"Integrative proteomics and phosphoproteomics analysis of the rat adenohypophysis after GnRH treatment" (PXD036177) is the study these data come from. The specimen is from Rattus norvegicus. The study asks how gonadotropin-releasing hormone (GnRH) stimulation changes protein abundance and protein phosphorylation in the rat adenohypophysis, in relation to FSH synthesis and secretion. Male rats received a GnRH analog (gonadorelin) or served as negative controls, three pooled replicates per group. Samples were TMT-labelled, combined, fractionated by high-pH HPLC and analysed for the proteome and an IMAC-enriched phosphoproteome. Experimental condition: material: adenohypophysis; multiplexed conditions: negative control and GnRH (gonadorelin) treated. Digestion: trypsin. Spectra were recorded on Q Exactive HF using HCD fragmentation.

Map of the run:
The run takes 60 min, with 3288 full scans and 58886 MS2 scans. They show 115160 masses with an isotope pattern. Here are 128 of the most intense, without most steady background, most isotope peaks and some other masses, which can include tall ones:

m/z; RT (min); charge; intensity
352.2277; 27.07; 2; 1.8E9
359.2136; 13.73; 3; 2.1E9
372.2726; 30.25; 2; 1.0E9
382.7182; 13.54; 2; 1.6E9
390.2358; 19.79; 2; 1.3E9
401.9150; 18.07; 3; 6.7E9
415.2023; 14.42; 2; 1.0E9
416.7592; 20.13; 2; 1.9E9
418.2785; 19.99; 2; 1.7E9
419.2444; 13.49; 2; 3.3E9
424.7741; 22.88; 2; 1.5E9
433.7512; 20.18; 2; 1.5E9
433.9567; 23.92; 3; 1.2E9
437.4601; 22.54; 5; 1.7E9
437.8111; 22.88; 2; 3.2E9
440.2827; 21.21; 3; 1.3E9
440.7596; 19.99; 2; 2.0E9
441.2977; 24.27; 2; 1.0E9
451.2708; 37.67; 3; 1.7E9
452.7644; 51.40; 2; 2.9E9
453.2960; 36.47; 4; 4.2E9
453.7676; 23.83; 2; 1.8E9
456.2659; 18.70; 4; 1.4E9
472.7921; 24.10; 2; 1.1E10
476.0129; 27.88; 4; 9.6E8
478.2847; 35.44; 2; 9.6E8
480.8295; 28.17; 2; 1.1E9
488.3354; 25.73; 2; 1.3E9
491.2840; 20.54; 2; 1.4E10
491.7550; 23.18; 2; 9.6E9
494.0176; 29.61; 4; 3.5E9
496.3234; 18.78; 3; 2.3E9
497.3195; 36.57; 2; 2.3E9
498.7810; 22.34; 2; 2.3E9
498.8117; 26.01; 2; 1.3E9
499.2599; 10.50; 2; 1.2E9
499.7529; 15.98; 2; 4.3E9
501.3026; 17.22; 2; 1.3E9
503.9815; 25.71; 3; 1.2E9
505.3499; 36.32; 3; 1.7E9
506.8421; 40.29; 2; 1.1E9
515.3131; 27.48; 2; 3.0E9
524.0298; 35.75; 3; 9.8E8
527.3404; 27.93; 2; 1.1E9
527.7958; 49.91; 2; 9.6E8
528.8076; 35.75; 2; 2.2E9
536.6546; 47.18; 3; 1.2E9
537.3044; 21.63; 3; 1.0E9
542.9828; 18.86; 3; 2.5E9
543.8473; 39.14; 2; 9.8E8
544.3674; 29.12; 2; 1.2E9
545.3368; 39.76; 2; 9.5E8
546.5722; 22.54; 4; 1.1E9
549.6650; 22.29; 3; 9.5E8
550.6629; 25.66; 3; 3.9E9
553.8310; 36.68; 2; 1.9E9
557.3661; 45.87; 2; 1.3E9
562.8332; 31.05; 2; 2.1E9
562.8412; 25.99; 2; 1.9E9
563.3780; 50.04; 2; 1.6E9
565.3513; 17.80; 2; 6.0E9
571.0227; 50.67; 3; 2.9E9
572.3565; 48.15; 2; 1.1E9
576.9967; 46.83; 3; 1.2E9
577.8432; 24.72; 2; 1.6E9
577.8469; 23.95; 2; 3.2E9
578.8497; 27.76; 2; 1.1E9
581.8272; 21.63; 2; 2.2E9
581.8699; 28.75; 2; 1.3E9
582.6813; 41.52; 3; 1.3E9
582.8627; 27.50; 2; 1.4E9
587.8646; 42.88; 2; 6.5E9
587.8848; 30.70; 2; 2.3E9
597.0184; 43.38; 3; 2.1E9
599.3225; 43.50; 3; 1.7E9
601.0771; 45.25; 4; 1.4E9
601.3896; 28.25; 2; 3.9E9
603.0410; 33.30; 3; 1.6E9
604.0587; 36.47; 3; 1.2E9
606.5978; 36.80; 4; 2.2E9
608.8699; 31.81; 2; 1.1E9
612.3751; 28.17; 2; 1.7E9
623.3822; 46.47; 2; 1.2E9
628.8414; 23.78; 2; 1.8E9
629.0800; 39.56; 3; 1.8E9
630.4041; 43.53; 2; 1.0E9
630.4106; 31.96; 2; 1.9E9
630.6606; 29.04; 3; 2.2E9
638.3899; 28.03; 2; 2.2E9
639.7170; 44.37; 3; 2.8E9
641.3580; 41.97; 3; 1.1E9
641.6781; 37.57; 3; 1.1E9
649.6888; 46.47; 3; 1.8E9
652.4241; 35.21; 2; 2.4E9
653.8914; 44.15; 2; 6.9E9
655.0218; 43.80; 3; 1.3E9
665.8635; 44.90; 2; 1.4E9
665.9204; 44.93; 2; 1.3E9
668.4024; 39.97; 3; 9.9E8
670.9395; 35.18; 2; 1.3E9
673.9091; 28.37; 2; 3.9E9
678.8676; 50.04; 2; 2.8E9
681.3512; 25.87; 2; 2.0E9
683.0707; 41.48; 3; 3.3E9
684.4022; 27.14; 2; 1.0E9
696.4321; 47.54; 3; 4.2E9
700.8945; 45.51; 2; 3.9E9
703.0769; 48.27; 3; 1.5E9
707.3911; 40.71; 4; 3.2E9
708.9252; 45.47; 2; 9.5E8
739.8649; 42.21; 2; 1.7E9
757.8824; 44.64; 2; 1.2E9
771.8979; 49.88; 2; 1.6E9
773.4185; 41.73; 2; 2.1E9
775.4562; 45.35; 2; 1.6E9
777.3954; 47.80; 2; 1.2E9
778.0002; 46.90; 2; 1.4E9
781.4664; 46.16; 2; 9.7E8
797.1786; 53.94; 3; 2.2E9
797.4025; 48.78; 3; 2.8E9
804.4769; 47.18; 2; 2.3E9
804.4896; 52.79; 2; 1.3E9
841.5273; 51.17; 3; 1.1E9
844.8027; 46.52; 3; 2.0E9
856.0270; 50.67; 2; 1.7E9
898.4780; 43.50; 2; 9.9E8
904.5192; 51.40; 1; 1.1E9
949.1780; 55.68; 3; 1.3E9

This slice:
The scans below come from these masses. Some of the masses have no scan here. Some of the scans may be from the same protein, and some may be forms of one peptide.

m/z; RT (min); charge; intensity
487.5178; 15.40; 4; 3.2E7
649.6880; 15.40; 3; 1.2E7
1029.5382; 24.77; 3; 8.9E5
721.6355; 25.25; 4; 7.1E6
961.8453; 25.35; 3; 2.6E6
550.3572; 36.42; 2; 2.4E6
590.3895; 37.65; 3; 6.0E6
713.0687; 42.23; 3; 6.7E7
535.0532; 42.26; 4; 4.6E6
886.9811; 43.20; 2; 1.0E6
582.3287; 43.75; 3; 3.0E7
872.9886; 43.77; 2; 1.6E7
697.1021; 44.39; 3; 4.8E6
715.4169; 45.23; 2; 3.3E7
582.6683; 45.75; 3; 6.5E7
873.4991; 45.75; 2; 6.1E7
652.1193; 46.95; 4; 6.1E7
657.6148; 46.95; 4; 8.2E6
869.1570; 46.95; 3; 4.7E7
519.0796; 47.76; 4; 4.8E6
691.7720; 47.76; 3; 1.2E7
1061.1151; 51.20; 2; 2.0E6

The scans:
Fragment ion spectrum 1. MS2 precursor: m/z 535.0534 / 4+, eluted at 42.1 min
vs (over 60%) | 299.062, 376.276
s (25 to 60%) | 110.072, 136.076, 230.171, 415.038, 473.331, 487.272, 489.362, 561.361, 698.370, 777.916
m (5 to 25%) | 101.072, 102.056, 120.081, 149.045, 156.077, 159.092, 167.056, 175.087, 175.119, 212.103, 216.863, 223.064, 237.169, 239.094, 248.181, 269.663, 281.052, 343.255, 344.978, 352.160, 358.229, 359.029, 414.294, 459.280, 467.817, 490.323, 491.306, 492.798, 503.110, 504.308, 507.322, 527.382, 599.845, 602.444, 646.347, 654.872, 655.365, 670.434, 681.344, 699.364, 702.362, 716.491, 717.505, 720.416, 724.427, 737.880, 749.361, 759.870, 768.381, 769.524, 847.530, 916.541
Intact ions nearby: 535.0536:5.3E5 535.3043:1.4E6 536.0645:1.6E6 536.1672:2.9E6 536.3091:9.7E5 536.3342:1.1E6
Top candidate: [TMT6plex]-QEPNLQVDHMNLLK[TMT6plex]
ID confidence: 0.99
Could also be: nothing close
Protein: Nucleobindin-1 (Nucb1, Q63083)
Labelled peaks: 101.072 [immonium Q]; 102.056 [immonium E]; 110.072 [immonium H]; 230.171 [cleaved tag]; 352.160 [int(VDH)]; 358.229 [b1]; 376.276 [y1]; 459.280 [a2]; 487.272 [b2]; 489.362 [y2]; 492.798 [y6^2]; 599.845 [y8^2]; 602.444 [y3]; 654.872 [y9-18^2]; 655.365 [y9-17^2]; 681.344 [b4-17]; 698.370 [b4]; 716.491 [y4]; 720.416 [y10^2]; 759.870 [b11-17^2]; 768.381 [b11^2]; 847.530 [y5]

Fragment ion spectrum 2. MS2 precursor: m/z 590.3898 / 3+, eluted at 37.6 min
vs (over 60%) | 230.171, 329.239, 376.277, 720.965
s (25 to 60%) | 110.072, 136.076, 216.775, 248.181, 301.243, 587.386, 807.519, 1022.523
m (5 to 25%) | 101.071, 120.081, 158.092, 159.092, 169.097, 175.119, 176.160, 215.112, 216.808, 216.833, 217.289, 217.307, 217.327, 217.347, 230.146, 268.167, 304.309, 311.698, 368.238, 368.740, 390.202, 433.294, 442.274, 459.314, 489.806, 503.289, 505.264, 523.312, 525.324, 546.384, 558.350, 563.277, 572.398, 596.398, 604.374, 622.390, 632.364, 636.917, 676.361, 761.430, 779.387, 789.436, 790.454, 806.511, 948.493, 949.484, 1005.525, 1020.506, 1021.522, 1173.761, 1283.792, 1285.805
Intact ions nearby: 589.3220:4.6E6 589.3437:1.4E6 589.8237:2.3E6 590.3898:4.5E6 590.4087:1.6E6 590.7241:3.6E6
Top candidate: [TMT6plex]-VPAVPETLK[TMT6plex]K[TMT6plex]
ID confidence: 0.50
Could also be: nothing close
Protein: Large ribosomal subunit protein uL30 (Rpl7, P05426), if the peptide is right
Labelled peaks: 230.171 [cleaved tag]; 268.167 [int(PAV)]; 301.243 [a1]; 329.239 [b1]; 376.277 [y1]; 572.398 [int(TLK[TMT6plex])]; 587.386 [y6^2]; 596.398 [b4]; 636.917 [y7^2]; 720.965 [y9^2]; 1173.761 [y6]

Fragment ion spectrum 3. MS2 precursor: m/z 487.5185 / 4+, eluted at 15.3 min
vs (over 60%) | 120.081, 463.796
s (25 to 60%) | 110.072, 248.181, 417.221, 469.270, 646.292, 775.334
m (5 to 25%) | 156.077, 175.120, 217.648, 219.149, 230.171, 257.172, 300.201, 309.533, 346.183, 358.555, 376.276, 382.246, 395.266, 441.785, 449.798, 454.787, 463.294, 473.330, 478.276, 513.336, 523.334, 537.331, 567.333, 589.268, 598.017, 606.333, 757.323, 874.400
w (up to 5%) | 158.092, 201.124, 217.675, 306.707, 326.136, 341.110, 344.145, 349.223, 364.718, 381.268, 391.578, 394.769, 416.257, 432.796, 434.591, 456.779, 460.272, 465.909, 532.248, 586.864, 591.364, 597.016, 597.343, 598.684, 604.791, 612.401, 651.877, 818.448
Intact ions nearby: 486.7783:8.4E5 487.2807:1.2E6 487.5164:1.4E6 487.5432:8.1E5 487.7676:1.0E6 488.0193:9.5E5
Top candidate: [TMT6plex]-K[TMT6plex]TTHFVEGGDAGNR
ID confidence: 0.99
Could also be: nothing close
Protein: Large ribosomal subunit protein uL30 (Rpl7, P05426)
Labelled peaks: 110.072 [immonium H]; 120.081 [immonium F]; 158.092 [y1-17]; 175.120 [y1]; 230.171 [cleaved tag]; 309.533 [b4^3]; 346.183 [y3]; 358.555 [b5^3]; 391.578 [b6^3]; 395.266 [b3^2]; 417.221 [y4]; 434.591 [b7^3]; 454.787 [b4-18^2]; 463.796 [b4^2]; 532.248 [y5]; 537.331 [b5^2]; 586.864 [b6^2]; 589.268 [y6]; 646.292 [y7]; 757.323 [y8-18]; 775.334 [y8]; 874.400 [y9]

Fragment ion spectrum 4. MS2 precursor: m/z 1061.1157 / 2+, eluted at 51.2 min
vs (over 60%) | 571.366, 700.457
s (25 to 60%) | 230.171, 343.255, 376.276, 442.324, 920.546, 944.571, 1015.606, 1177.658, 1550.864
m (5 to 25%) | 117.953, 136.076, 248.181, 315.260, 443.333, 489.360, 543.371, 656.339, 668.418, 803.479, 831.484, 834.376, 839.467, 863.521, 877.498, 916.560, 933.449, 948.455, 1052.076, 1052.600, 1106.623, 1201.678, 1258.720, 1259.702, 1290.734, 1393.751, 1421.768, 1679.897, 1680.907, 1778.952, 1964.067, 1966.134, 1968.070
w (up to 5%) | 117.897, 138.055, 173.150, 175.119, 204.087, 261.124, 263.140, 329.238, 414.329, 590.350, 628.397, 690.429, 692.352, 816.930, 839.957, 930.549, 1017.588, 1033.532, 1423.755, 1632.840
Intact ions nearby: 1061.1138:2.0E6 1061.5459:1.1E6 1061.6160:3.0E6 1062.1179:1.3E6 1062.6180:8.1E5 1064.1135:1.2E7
Top candidate: [TMT6plex]-IVEPYIAWGYPNLK[TMT6plex]
ID confidence: 0.99
Could also be: nothing close
Protein: Large ribosomal subunit protein uL30 (Rpl7, P05426)
Labelled peaks: 136.076 [immonium Y]; 230.171 [cleaved tag]; 261.124 [int(PY)]; 315.260 [a1]; 343.255 [b1]; 376.276 [y1]; 414.329 [a2]; 442.324 [b2]; 489.360 [y2]; 543.371 [a3]; 571.366 [b3]; 668.418 [b4]; 700.457 [y4]; 831.484 [b5]; 863.521 [y5]; 920.546 [y6]; 944.571 [b6]; 1015.606 [b7]; 1052.600 [precursor-17^2]; 1106.623 [y7]; 1177.658 [y8]; 1201.678 [b8]; 1290.734 [y9]; 1421.768 [b10]; 1550.864 [y11]; 1679.897 [y12]; 1680.907 [y12 M+1]

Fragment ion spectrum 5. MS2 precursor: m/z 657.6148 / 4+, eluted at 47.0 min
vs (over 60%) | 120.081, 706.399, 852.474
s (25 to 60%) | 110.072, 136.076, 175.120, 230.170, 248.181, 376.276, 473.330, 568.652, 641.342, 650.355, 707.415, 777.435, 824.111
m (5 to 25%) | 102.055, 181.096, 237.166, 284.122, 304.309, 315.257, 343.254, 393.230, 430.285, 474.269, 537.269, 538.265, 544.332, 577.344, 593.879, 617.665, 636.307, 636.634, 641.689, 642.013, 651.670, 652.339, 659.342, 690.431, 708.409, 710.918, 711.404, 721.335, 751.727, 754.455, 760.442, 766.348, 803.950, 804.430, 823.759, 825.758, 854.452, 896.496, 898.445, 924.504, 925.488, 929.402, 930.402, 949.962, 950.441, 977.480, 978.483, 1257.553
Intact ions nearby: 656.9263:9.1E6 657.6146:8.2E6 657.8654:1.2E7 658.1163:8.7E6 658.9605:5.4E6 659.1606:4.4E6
Top candidate: no peptide assigned

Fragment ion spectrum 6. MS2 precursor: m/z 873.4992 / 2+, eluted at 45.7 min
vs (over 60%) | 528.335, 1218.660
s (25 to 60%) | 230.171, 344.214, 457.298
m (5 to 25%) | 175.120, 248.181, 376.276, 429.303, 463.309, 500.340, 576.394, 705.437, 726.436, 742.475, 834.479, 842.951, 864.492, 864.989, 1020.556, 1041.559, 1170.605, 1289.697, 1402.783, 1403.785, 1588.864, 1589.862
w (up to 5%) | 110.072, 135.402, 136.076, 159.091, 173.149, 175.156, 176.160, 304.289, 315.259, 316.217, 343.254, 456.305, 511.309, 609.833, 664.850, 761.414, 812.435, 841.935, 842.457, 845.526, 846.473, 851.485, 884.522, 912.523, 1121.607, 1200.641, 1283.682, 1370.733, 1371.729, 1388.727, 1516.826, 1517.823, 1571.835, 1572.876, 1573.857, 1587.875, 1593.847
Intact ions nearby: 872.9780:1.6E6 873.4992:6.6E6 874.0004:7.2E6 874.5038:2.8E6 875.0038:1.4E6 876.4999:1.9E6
Top candidate: [TMT6plex]-NLAPTWEELSK[TMT6plex]
ID confidence: 0.99
Could also be: nothing close
Protein: protein disulfide-isomerase (Txndc5, A0ABK0M279)
Labelled peaks: 159.091 [immonium W]; 230.171 [cleaved tag]; 316.217 [a1]; 344.214 [b1]; 376.276 [y1]; 429.303 [a2]; 457.298 [b2]; 463.309 [y2]; 500.340 [a3]; 511.309 [b3-17]; 528.335 [b3]; 576.394 [y3]; 609.833 [y8^2]; 705.437 [y4]; 726.436 [b5]; 834.479 [y5]; 864.492 [precursor-18^2]; 864.989 [precursor-17^2]; 884.522 [a6]; 912.523 [b6]; 1020.556 [y6]; 1041.559 [b7]; 1121.607 [y7]; 1170.605 [b8]; 1200.641 [y8-18]; 1218.660 [y8]; 1283.682 [b9]; 1289.697 [y9]; 1402.783 [y10]; 1403.785 [y10 M+1]

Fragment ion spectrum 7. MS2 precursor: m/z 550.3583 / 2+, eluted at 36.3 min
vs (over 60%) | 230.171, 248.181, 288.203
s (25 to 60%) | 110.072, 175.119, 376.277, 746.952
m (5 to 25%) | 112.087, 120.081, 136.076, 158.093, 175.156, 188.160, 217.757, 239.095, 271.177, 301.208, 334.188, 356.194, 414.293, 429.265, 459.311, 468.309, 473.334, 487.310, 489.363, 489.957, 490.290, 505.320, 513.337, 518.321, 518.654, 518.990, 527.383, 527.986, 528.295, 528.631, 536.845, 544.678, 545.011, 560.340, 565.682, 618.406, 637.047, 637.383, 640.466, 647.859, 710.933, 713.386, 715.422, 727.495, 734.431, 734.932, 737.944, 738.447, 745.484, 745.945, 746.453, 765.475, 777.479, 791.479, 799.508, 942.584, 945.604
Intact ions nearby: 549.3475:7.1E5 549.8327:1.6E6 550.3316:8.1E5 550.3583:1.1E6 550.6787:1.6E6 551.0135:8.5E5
Top candidate: [TMT6plex]-ALILSPTR
ID confidence: 0.90
Could also be: nothing close
Protein: ATP-dependent RNA helicase DDX54 (Ddx54, D3ZHY6)
Labelled peaks: 112.087 [immonium R-17]; 158.093 [y1-17]; 175.119 [y1]; 230.171 [cleaved tag]; 301.208 [b1]; 356.194 [y3-17]; 414.293 [b2]; 527.383 [b3]; 640.466 [b4]; 727.495 [b5]; 799.508 [y7]

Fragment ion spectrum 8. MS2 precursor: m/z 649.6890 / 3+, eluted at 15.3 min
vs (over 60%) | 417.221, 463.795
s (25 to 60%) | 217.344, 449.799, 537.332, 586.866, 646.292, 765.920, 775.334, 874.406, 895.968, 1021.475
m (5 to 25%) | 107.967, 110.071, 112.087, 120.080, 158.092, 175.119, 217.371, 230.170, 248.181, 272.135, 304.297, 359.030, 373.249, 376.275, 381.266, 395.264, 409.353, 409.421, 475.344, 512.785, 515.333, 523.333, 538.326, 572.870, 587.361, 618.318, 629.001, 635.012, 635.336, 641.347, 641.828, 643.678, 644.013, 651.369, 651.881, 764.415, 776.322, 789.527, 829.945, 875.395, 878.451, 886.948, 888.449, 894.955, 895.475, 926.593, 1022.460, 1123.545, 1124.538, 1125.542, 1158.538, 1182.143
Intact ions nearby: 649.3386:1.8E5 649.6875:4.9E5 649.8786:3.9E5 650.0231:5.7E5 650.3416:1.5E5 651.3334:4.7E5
The same neutral mass as scan 3, in a different charge state and at about the same time. The peaks in common include that scan's b4^2, b5^2, b6^2, y1, y4, y7, y8 and y9.
Top candidate: [TMT6plex]-K[TMT6plex]TTHFVEGGDAGNR
ID confidence: 0.99
Could also be: nothing close
Protein: Large ribosomal subunit protein uL30 (Rpl7, P05426)
Labelled peaks: 110.071 [immonium H]; 112.087 [immonium R-17]; 120.080 [immonium F]; 158.092 [y1-17]; 175.119 [y1]; 230.170 [cleaved tag]; 272.135 [y2-17]; 395.264 [b3^2]; 417.221 [y4]; 463.795 [b4^2]; 537.332 [b5^2]; 586.866 [b6^2]; 643.678 [precursor-18^3]; 644.013 [precursor-17^3]; 646.292 [y7]; 765.920 [b10^2]; 775.334 [y8]; 789.527 [b3]; 829.945 [b12^2]; 874.406 [y9]; 878.451 [b13-17^2]; 926.593 [b4]; 1021.475 [y10]; 1158.538 [y11]

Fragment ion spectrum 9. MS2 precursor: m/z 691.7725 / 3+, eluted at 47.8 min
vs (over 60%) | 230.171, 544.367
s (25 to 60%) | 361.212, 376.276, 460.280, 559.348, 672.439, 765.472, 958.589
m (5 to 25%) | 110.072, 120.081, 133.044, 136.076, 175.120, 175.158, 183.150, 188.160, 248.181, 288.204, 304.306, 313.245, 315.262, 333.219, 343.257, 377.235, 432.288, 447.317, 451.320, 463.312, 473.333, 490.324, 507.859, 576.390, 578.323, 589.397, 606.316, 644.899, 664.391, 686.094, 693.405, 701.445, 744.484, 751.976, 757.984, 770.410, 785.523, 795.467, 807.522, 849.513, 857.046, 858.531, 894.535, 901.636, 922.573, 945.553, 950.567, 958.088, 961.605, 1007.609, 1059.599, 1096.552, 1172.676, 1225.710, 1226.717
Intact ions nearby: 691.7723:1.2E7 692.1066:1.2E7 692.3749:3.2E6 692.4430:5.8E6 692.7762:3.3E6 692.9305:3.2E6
Top candidate: [TMT6plex]-MVVLLC[Carbamidomethyl]NLK[TMT6plex]PAK[TMT6plex]
ID confidence: 0.99
Could also be: nothing close
Protein: Aminoacyl tRNA synthetase complex-interacting multifunctional protein 1 (Aimp1, Q4G079)
Labelled peaks: 133.044 [immonium C(cam)]; 230.171 [cleaved tag]; 333.219 [a1]; 361.212 [b1]; 376.276 [y1]; 432.288 [a2]; 447.317 [y2]; 451.320 [y4^2]; 460.280 [b2]; 507.859 [y5^2]; 544.367 [y3]; 559.348 [b3]; 644.899 [y7^2]; 672.439 [b4]; 686.094 [precursor-17^3]; 701.445 [y8^2]; 757.984 [y9^2]; 765.472 [b9^2]; 785.523 [b5]; 807.522 [y10^2]; 849.513 [b11^2]; 857.046 [y11^2]; 901.636 [y4]; 945.553 [b6]; 1059.599 [b7]; 1172.676 [b8]
Likely also present: [TMT6plex]-FLVGFTNK[TMT6plex] (2+, m/z 692.43): 490.324 [b2]; 589.397 [b3]; 795.467 [y5]; 894.535 [b6]; 1007.609 [y7]

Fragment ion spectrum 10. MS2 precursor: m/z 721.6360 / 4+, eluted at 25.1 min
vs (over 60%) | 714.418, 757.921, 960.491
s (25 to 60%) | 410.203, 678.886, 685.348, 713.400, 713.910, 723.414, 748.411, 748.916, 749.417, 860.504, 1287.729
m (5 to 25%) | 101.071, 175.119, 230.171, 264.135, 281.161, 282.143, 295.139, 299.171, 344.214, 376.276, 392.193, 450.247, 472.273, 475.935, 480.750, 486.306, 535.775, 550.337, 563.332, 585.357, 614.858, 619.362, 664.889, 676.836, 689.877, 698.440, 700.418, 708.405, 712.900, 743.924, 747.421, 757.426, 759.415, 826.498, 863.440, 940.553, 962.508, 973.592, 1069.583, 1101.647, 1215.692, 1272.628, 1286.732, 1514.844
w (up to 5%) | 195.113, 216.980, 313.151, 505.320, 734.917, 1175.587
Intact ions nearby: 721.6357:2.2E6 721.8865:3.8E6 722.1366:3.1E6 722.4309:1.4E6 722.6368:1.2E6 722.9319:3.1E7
Top candidate: [TMT6plex]-K[TMT6plex]QQQQEQSAPPSQPDGQLQFR
ID confidence: 0.99
Could also be: nothing close
Protein: Nucleobindin-1 (Nucb1, Q63083)
Labelled peaks: 101.071 [immonium Q]; 175.119 [y1]; 195.113 [int(PP)]; 230.171 [cleaved tag]; 264.135 [int(PPS-18)]; 282.143 [int(PPS)]; 295.139 [int(PSQ-18)]; 299.171 [int(GQL)]; 313.151 [int(PSQ)]; 410.203 [int(PPSQ)]; 450.247 [y3]; 480.750 [y8^2]; 486.306 [b4^2]; 535.775 [y9-18^2]; 550.337 [b5^2]; 563.332 [y4]; 614.858 [b6^2]; 676.836 [y12-17^2]; 678.886 [b7^2]; 685.348 [y12^2]; 713.400 [b8-18^2]; 748.411 [y6]; 748.916 [b9-18^2]; 749.417 [b9-18^2 M+1]; 757.921 [b9^2]; 863.440 [y7]; 960.491 [y8]; 1175.587 [y10]; 1272.628 [y11]; 1514.844 [b9]

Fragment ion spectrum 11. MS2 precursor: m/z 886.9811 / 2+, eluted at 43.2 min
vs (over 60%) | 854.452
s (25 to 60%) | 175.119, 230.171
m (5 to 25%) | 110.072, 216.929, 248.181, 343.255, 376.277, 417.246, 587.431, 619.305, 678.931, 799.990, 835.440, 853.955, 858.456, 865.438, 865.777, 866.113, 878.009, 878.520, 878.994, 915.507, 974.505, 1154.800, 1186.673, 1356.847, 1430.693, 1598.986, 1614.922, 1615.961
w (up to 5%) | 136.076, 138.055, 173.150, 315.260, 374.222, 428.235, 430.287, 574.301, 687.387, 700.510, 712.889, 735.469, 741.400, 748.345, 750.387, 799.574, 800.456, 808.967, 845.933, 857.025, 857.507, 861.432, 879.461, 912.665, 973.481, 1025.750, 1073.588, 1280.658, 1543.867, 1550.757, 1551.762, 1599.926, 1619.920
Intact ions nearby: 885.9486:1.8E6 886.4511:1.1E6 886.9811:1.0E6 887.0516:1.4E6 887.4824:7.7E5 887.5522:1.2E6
Top candidate: [TMT6plex]-LSQELDFVSHNVR
ID confidence: 0.99
Could also be: nothing close
Protein: Nucleobindin-1 (Nucb1, Q63083)
Labelled peaks: 110.072 [immonium H]; 175.119 [y1]; 230.171 [cleaved tag]; 315.260 [a1]; 343.255 [b1]; 430.287 [b2]; 687.387 [b4]; 750.387 [b11^2]; 800.456 [b5]; 858.456 [y7]; 915.507 [b6]; 973.481 [y8]; 1430.693 [y12]

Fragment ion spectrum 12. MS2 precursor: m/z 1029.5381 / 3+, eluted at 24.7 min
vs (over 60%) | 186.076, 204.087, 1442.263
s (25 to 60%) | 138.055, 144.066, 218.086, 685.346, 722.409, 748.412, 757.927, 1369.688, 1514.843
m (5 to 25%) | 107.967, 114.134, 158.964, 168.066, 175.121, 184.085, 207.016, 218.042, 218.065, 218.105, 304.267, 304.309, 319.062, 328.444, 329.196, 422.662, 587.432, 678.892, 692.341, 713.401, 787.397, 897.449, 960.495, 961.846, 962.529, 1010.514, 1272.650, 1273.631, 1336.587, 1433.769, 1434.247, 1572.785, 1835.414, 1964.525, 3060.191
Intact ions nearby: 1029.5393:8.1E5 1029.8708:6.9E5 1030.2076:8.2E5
Top candidate: [TMT6plex]-K[TMT6plex]QQQQEQSAPPSQPDGQLQFR and O-linked sugar of composition HexNAc1 (+203.079 Da), position not fixed by the fragments
ID confidence: 0.90
Could also be: nothing close
Protein: Nucleobindin-1 (Nucb1, Q63083)
Labelled peaks: 138.055 [ox HexNAc fragment]; 144.066 [ox HexNAc fragment]; 168.066 [ox HexNAc-2H2O]; 175.121 [y1]; 186.076 [ox HexNAc-H2O]; 204.087 [ox HexNAc]; 587.432 [b1]; 678.892 [b7^2]; 685.346 [y12^2]; 713.401 [b8-18^2]; 722.409 [b8^2]; 748.412 [y6]; 757.927 [b9^2]; 960.495 [y8]; 961.846 [Y0^3]; 962.529 [b13^2]; 1272.650 [y11]; 1369.688 [y12]; 1442.263 [Y0^2]; 1514.843 [b9]

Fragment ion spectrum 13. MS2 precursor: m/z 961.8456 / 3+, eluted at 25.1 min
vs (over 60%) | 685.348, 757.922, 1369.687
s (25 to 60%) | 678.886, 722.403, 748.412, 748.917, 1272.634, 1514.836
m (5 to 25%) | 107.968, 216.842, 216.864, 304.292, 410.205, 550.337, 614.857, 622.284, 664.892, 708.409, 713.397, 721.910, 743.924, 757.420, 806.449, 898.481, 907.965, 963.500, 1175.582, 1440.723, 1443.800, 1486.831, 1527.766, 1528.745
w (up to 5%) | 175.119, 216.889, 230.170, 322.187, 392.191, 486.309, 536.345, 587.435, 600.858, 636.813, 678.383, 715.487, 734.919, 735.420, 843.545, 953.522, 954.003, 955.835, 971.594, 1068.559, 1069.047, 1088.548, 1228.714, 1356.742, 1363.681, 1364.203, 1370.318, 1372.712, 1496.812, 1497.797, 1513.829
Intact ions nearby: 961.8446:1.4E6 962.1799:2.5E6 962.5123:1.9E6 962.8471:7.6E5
The same neutral mass as scan 10, in a different charge state and at about the same time. Shared peaks include that scan's b7^2, b9, b9^2, y1, y6, y10, y11 and y12^2.
Top candidate: [TMT6plex]-K[TMT6plex]QQQQEQSAPPSQPDGQLQFR
ID confidence: 0.99
Could also be: nothing close
Protein: Nucleobindin-1 (Nucb1, Q63083)
Labelled peaks: 175.119 [y1]; 230.170 [cleaved tag]; 322.187 [y2]; 410.205 [int(PPSQ)]; 486.309 [b4^2]; 550.337 [b5^2]; 614.857 [b6^2]; 622.284 [int(PPSQPD)]; 678.886 [b7^2]; 685.348 [y12^2]; 713.397 [b8-18^2]; 715.487 [b2]; 722.403 [b8^2]; 748.412 [y6]; 748.917 [b9-18^2]; 757.922 [b9^2]; 806.449 [b10^2]; 843.545 [b3]; 953.522 [b13-18^2]; 954.003 [b13-17^2]; 955.835 [precursor-18^3]; 1068.559 [b15^2]; 1088.548 [y9]; 1175.582 [y10]; 1228.714 [b6]; 1272.634 [y11]; 1369.687 [y12]; 1440.723 [y13]; 1443.800 [b8]; 1486.831 [a9]; 1496.812 [b9-18]; 1497.797 [b9-17]; 1514.836 [b9]; 1527.766 [y14]

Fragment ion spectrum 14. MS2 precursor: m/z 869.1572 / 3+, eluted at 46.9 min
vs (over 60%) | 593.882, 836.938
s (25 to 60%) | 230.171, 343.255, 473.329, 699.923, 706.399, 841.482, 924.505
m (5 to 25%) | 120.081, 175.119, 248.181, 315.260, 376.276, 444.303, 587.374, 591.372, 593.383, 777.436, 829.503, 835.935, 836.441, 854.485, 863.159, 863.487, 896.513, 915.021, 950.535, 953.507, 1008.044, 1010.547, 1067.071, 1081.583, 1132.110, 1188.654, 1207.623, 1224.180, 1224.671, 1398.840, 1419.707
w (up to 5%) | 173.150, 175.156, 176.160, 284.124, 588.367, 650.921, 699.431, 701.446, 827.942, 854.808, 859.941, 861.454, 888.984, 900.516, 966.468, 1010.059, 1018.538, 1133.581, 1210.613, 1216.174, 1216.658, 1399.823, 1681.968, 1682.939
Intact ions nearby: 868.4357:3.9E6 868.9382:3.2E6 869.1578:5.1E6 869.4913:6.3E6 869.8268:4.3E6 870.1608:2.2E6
Top candidate: [TMT6plex]-ITFDAFPGEPDK[TMT6plex]ELNPK[TMT6plex]
ID confidence: 0.99
Could also be: nothing close
Protein: Aminoacyl tRNA synthetase complex-interacting multifunctional protein 1 (Aimp1, Q4G079)
Labelled peaks: 120.081 [immonium F]; 230.171 [cleaved tag]; 284.124 [int(PGE)]; 315.260 [a1]; 343.255 [b1]; 376.276 [y1]; 444.303 [b2]; 473.329 [y2]; 587.374 [y3]; 591.372 [b3]; 593.882 [y6^2]; 699.923 [y8^2]; 706.399 [b4]; 777.436 [b5]; 829.503 [y5]; 841.482 [y11^2]; 863.159 [precursor-18^3]; 863.487 [precursor-17^3]; 888.984 [b12^2]; 896.513 [a6]; 915.021 [y12^2]; 924.505 [b6]; 950.535 [y13^2]; 953.507 [b13^2]; 1008.044 [y14^2]; 1067.071 [b15^2]; 1081.583 [y15^2]; 1132.110 [y16^2]; 1207.623 [b9]; 1398.840 [y8]; 1419.707 [b11]; 1681.968 [y11]

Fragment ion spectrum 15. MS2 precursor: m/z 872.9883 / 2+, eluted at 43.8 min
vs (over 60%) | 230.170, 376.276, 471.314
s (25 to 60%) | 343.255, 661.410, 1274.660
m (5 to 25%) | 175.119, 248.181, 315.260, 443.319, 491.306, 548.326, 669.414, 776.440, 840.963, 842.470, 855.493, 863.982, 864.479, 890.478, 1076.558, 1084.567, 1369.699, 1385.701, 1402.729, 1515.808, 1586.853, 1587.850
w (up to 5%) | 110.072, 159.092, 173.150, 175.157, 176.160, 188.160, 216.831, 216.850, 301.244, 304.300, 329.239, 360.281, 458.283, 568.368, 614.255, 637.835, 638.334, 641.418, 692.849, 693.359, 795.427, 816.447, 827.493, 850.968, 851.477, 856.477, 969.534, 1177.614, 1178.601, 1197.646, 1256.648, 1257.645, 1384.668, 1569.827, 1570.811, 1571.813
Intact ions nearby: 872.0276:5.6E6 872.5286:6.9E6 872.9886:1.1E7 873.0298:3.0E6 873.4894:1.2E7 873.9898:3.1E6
Top candidate: [TMT6plex]-LQPTWNDLGDK[TMT6plex]
ID confidence: 0.99
Could also be: nothing close
Protein: protein disulfide-isomerase (Txndc5, A0ABK0M279)
Labelled peaks: 159.092 [immonium W]; 230.170 [cleaved tag]; 315.260 [a1]; 343.255 [b1]; 376.276 [y1]; 443.319 [a2]; 471.314 [b2]; 491.306 [y2]; 548.326 [y3]; 568.368 [b3]; 614.255 [int(PTWND)]; 637.835 [y9^2]; 638.334 [y9^2 M+1]; 641.418 [a4]; 661.410 [y4]; 669.414 [b4]; 692.849 [y10-18^2]; 693.359 [y10-17^2]; 776.440 [y5]; 855.493 [b5]; 863.982 [precursor-18^2]; 864.479 [precursor-17^2]; 890.478 [y6]; 969.534 [b6]; 1076.558 [y7]; 1084.567 [b7]; 1177.614 [y8]; 1197.646 [b8]; 1256.648 [y9-18]; 1257.645 [y9-17]; 1274.660 [y9]; 1369.699 [b10]; 1385.701 [y10-17]; 1402.729 [y10]

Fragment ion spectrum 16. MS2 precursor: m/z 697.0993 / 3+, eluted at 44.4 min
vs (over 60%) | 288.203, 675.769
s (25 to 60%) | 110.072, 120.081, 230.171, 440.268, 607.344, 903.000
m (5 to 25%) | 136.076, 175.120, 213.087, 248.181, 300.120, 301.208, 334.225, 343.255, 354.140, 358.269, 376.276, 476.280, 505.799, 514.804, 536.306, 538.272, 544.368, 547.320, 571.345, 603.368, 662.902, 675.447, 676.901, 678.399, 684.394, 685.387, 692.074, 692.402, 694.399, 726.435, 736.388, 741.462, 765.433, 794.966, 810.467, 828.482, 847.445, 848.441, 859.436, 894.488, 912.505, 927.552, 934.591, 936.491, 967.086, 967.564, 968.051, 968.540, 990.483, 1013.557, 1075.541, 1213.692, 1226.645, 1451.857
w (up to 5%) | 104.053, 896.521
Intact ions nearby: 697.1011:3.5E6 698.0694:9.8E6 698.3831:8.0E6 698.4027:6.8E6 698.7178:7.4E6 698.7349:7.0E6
Top candidate: [TMT6plex]-M[Oxidation]VVLLC[Carbamidomethyl]NLK[TMT6plex]PAK[TMT6plex]
ID confidence: 0.85
Could also be: nothing close
Protein: Aminoacyl tRNA synthetase complex-interacting multifunctional protein 1 (Aimp1, Q4G079)
Labelled peaks: 104.053 [immonium M]; 230.171 [cleaved tag]; 376.276 [y1]; 476.280 [b2]; 544.368 [y3]; 675.769 [precursor-64^3]

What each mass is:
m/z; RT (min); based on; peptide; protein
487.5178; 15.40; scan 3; [TMT6plex]-K[TMT6plex]TTHFVEGGDAGNR; Rpl7
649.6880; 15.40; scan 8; [TMT6plex]-K[TMT6plex]TTHFVEGGDAGNR; Rpl7
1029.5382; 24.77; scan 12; [TMT6plex]-K[TMT6plex]QQQQEQSAPPSQPDGQLQFR, carrying O-linked sugar of composition HexNAc1 (+203.079 Da) at an undetermined site; Nucb1
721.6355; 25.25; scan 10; [TMT6plex]-K[TMT6plex]QQQQEQSAPPSQPDGQLQFR; Nucb1
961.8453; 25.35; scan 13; [TMT6plex]-K[TMT6plex]QQQQEQSAPPSQPDGQLQFR; Nucb1
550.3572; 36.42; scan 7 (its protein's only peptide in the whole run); [TMT6plex]-ALILSPTR; Ddx54 (rests on one peptide)
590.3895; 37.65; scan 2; [TMT6plex]-VPAVPETLK[TMT6plex]K[TMT6plex] (only a guess); Rpl7, if the peptide is right
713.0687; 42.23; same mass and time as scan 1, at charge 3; [TMT6plex]-QEPNLQVDHMNLLK[TMT6plex]; Nucb1
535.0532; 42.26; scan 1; [TMT6plex]-QEPNLQVDHMNLLK[TMT6plex]; Nucb1
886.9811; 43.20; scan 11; [TMT6plex]-LSQELDFVSHNVR; Nucb1
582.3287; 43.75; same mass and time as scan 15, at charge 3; [TMT6plex]-LQPTWNDLGDK[TMT6plex]; Txndc5
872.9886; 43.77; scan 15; [TMT6plex]-LQPTWNDLGDK[TMT6plex]; Txndc5
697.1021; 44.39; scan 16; [TMT6plex]-M[Oxidation]VVLLC[Carbamidomethyl]NLK[TMT6plex]PAK[TMT6plex]; Aimp1
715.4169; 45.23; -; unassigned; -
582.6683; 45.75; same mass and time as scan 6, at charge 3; [TMT6plex]-NLAPTWEELSK[TMT6plex]; Txndc5
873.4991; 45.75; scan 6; [TMT6plex]-NLAPTWEELSK[TMT6plex]; Txndc5
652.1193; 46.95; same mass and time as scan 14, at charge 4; [TMT6plex]-ITFDAFPGEPDK[TMT6plex]ELNPK[TMT6plex]; Aimp1
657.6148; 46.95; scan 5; unassigned; -
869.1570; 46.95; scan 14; [TMT6plex]-ITFDAFPGEPDK[TMT6plex]ELNPK[TMT6plex]; Aimp1
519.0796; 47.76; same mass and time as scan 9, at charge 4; [TMT6plex]-MVVLLC[Carbamidomethyl]NLK[TMT6plex]PAK[TMT6plex]; Aimp1
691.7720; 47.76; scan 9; [TMT6plex]-MVVLLC[Carbamidomethyl]NLK[TMT6plex]PAK[TMT6plex]; Aimp1
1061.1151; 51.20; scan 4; [TMT6plex]-IVEPYIAWGYPNLK[TMT6plex]; Rpl7

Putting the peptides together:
- Scans 1, 10, 11, 12 and 13: 3 peptides of Nucleobindin-1 (Nucb1, Q63083). These scans cover residues 84-96, 122-135 and 399-419 of its 459 residues.
- Scans 3, 4 and 8: 2 peptides of Large ribosomal subunit protein uL30 (Rpl7, P05426). These scans cover residues 147-160 and 235-248 of its 260 residues. Scan 2 may belong here too.
- Scans 6 and 15: 2 peptides of protein disulfide-isomerase (Txndc5, A0ABK0M279). These scans cover residues 96-106 and 355-365 of its 432 residues.
- Scans 9, 14 and 16: 2 peptides of Aminoacyl tRNA synthetase complex-interacting multifunctional protein 1 (Aimp1, Q4G079). These scans cover residues 215-226 and 260-276 of its 321 residues.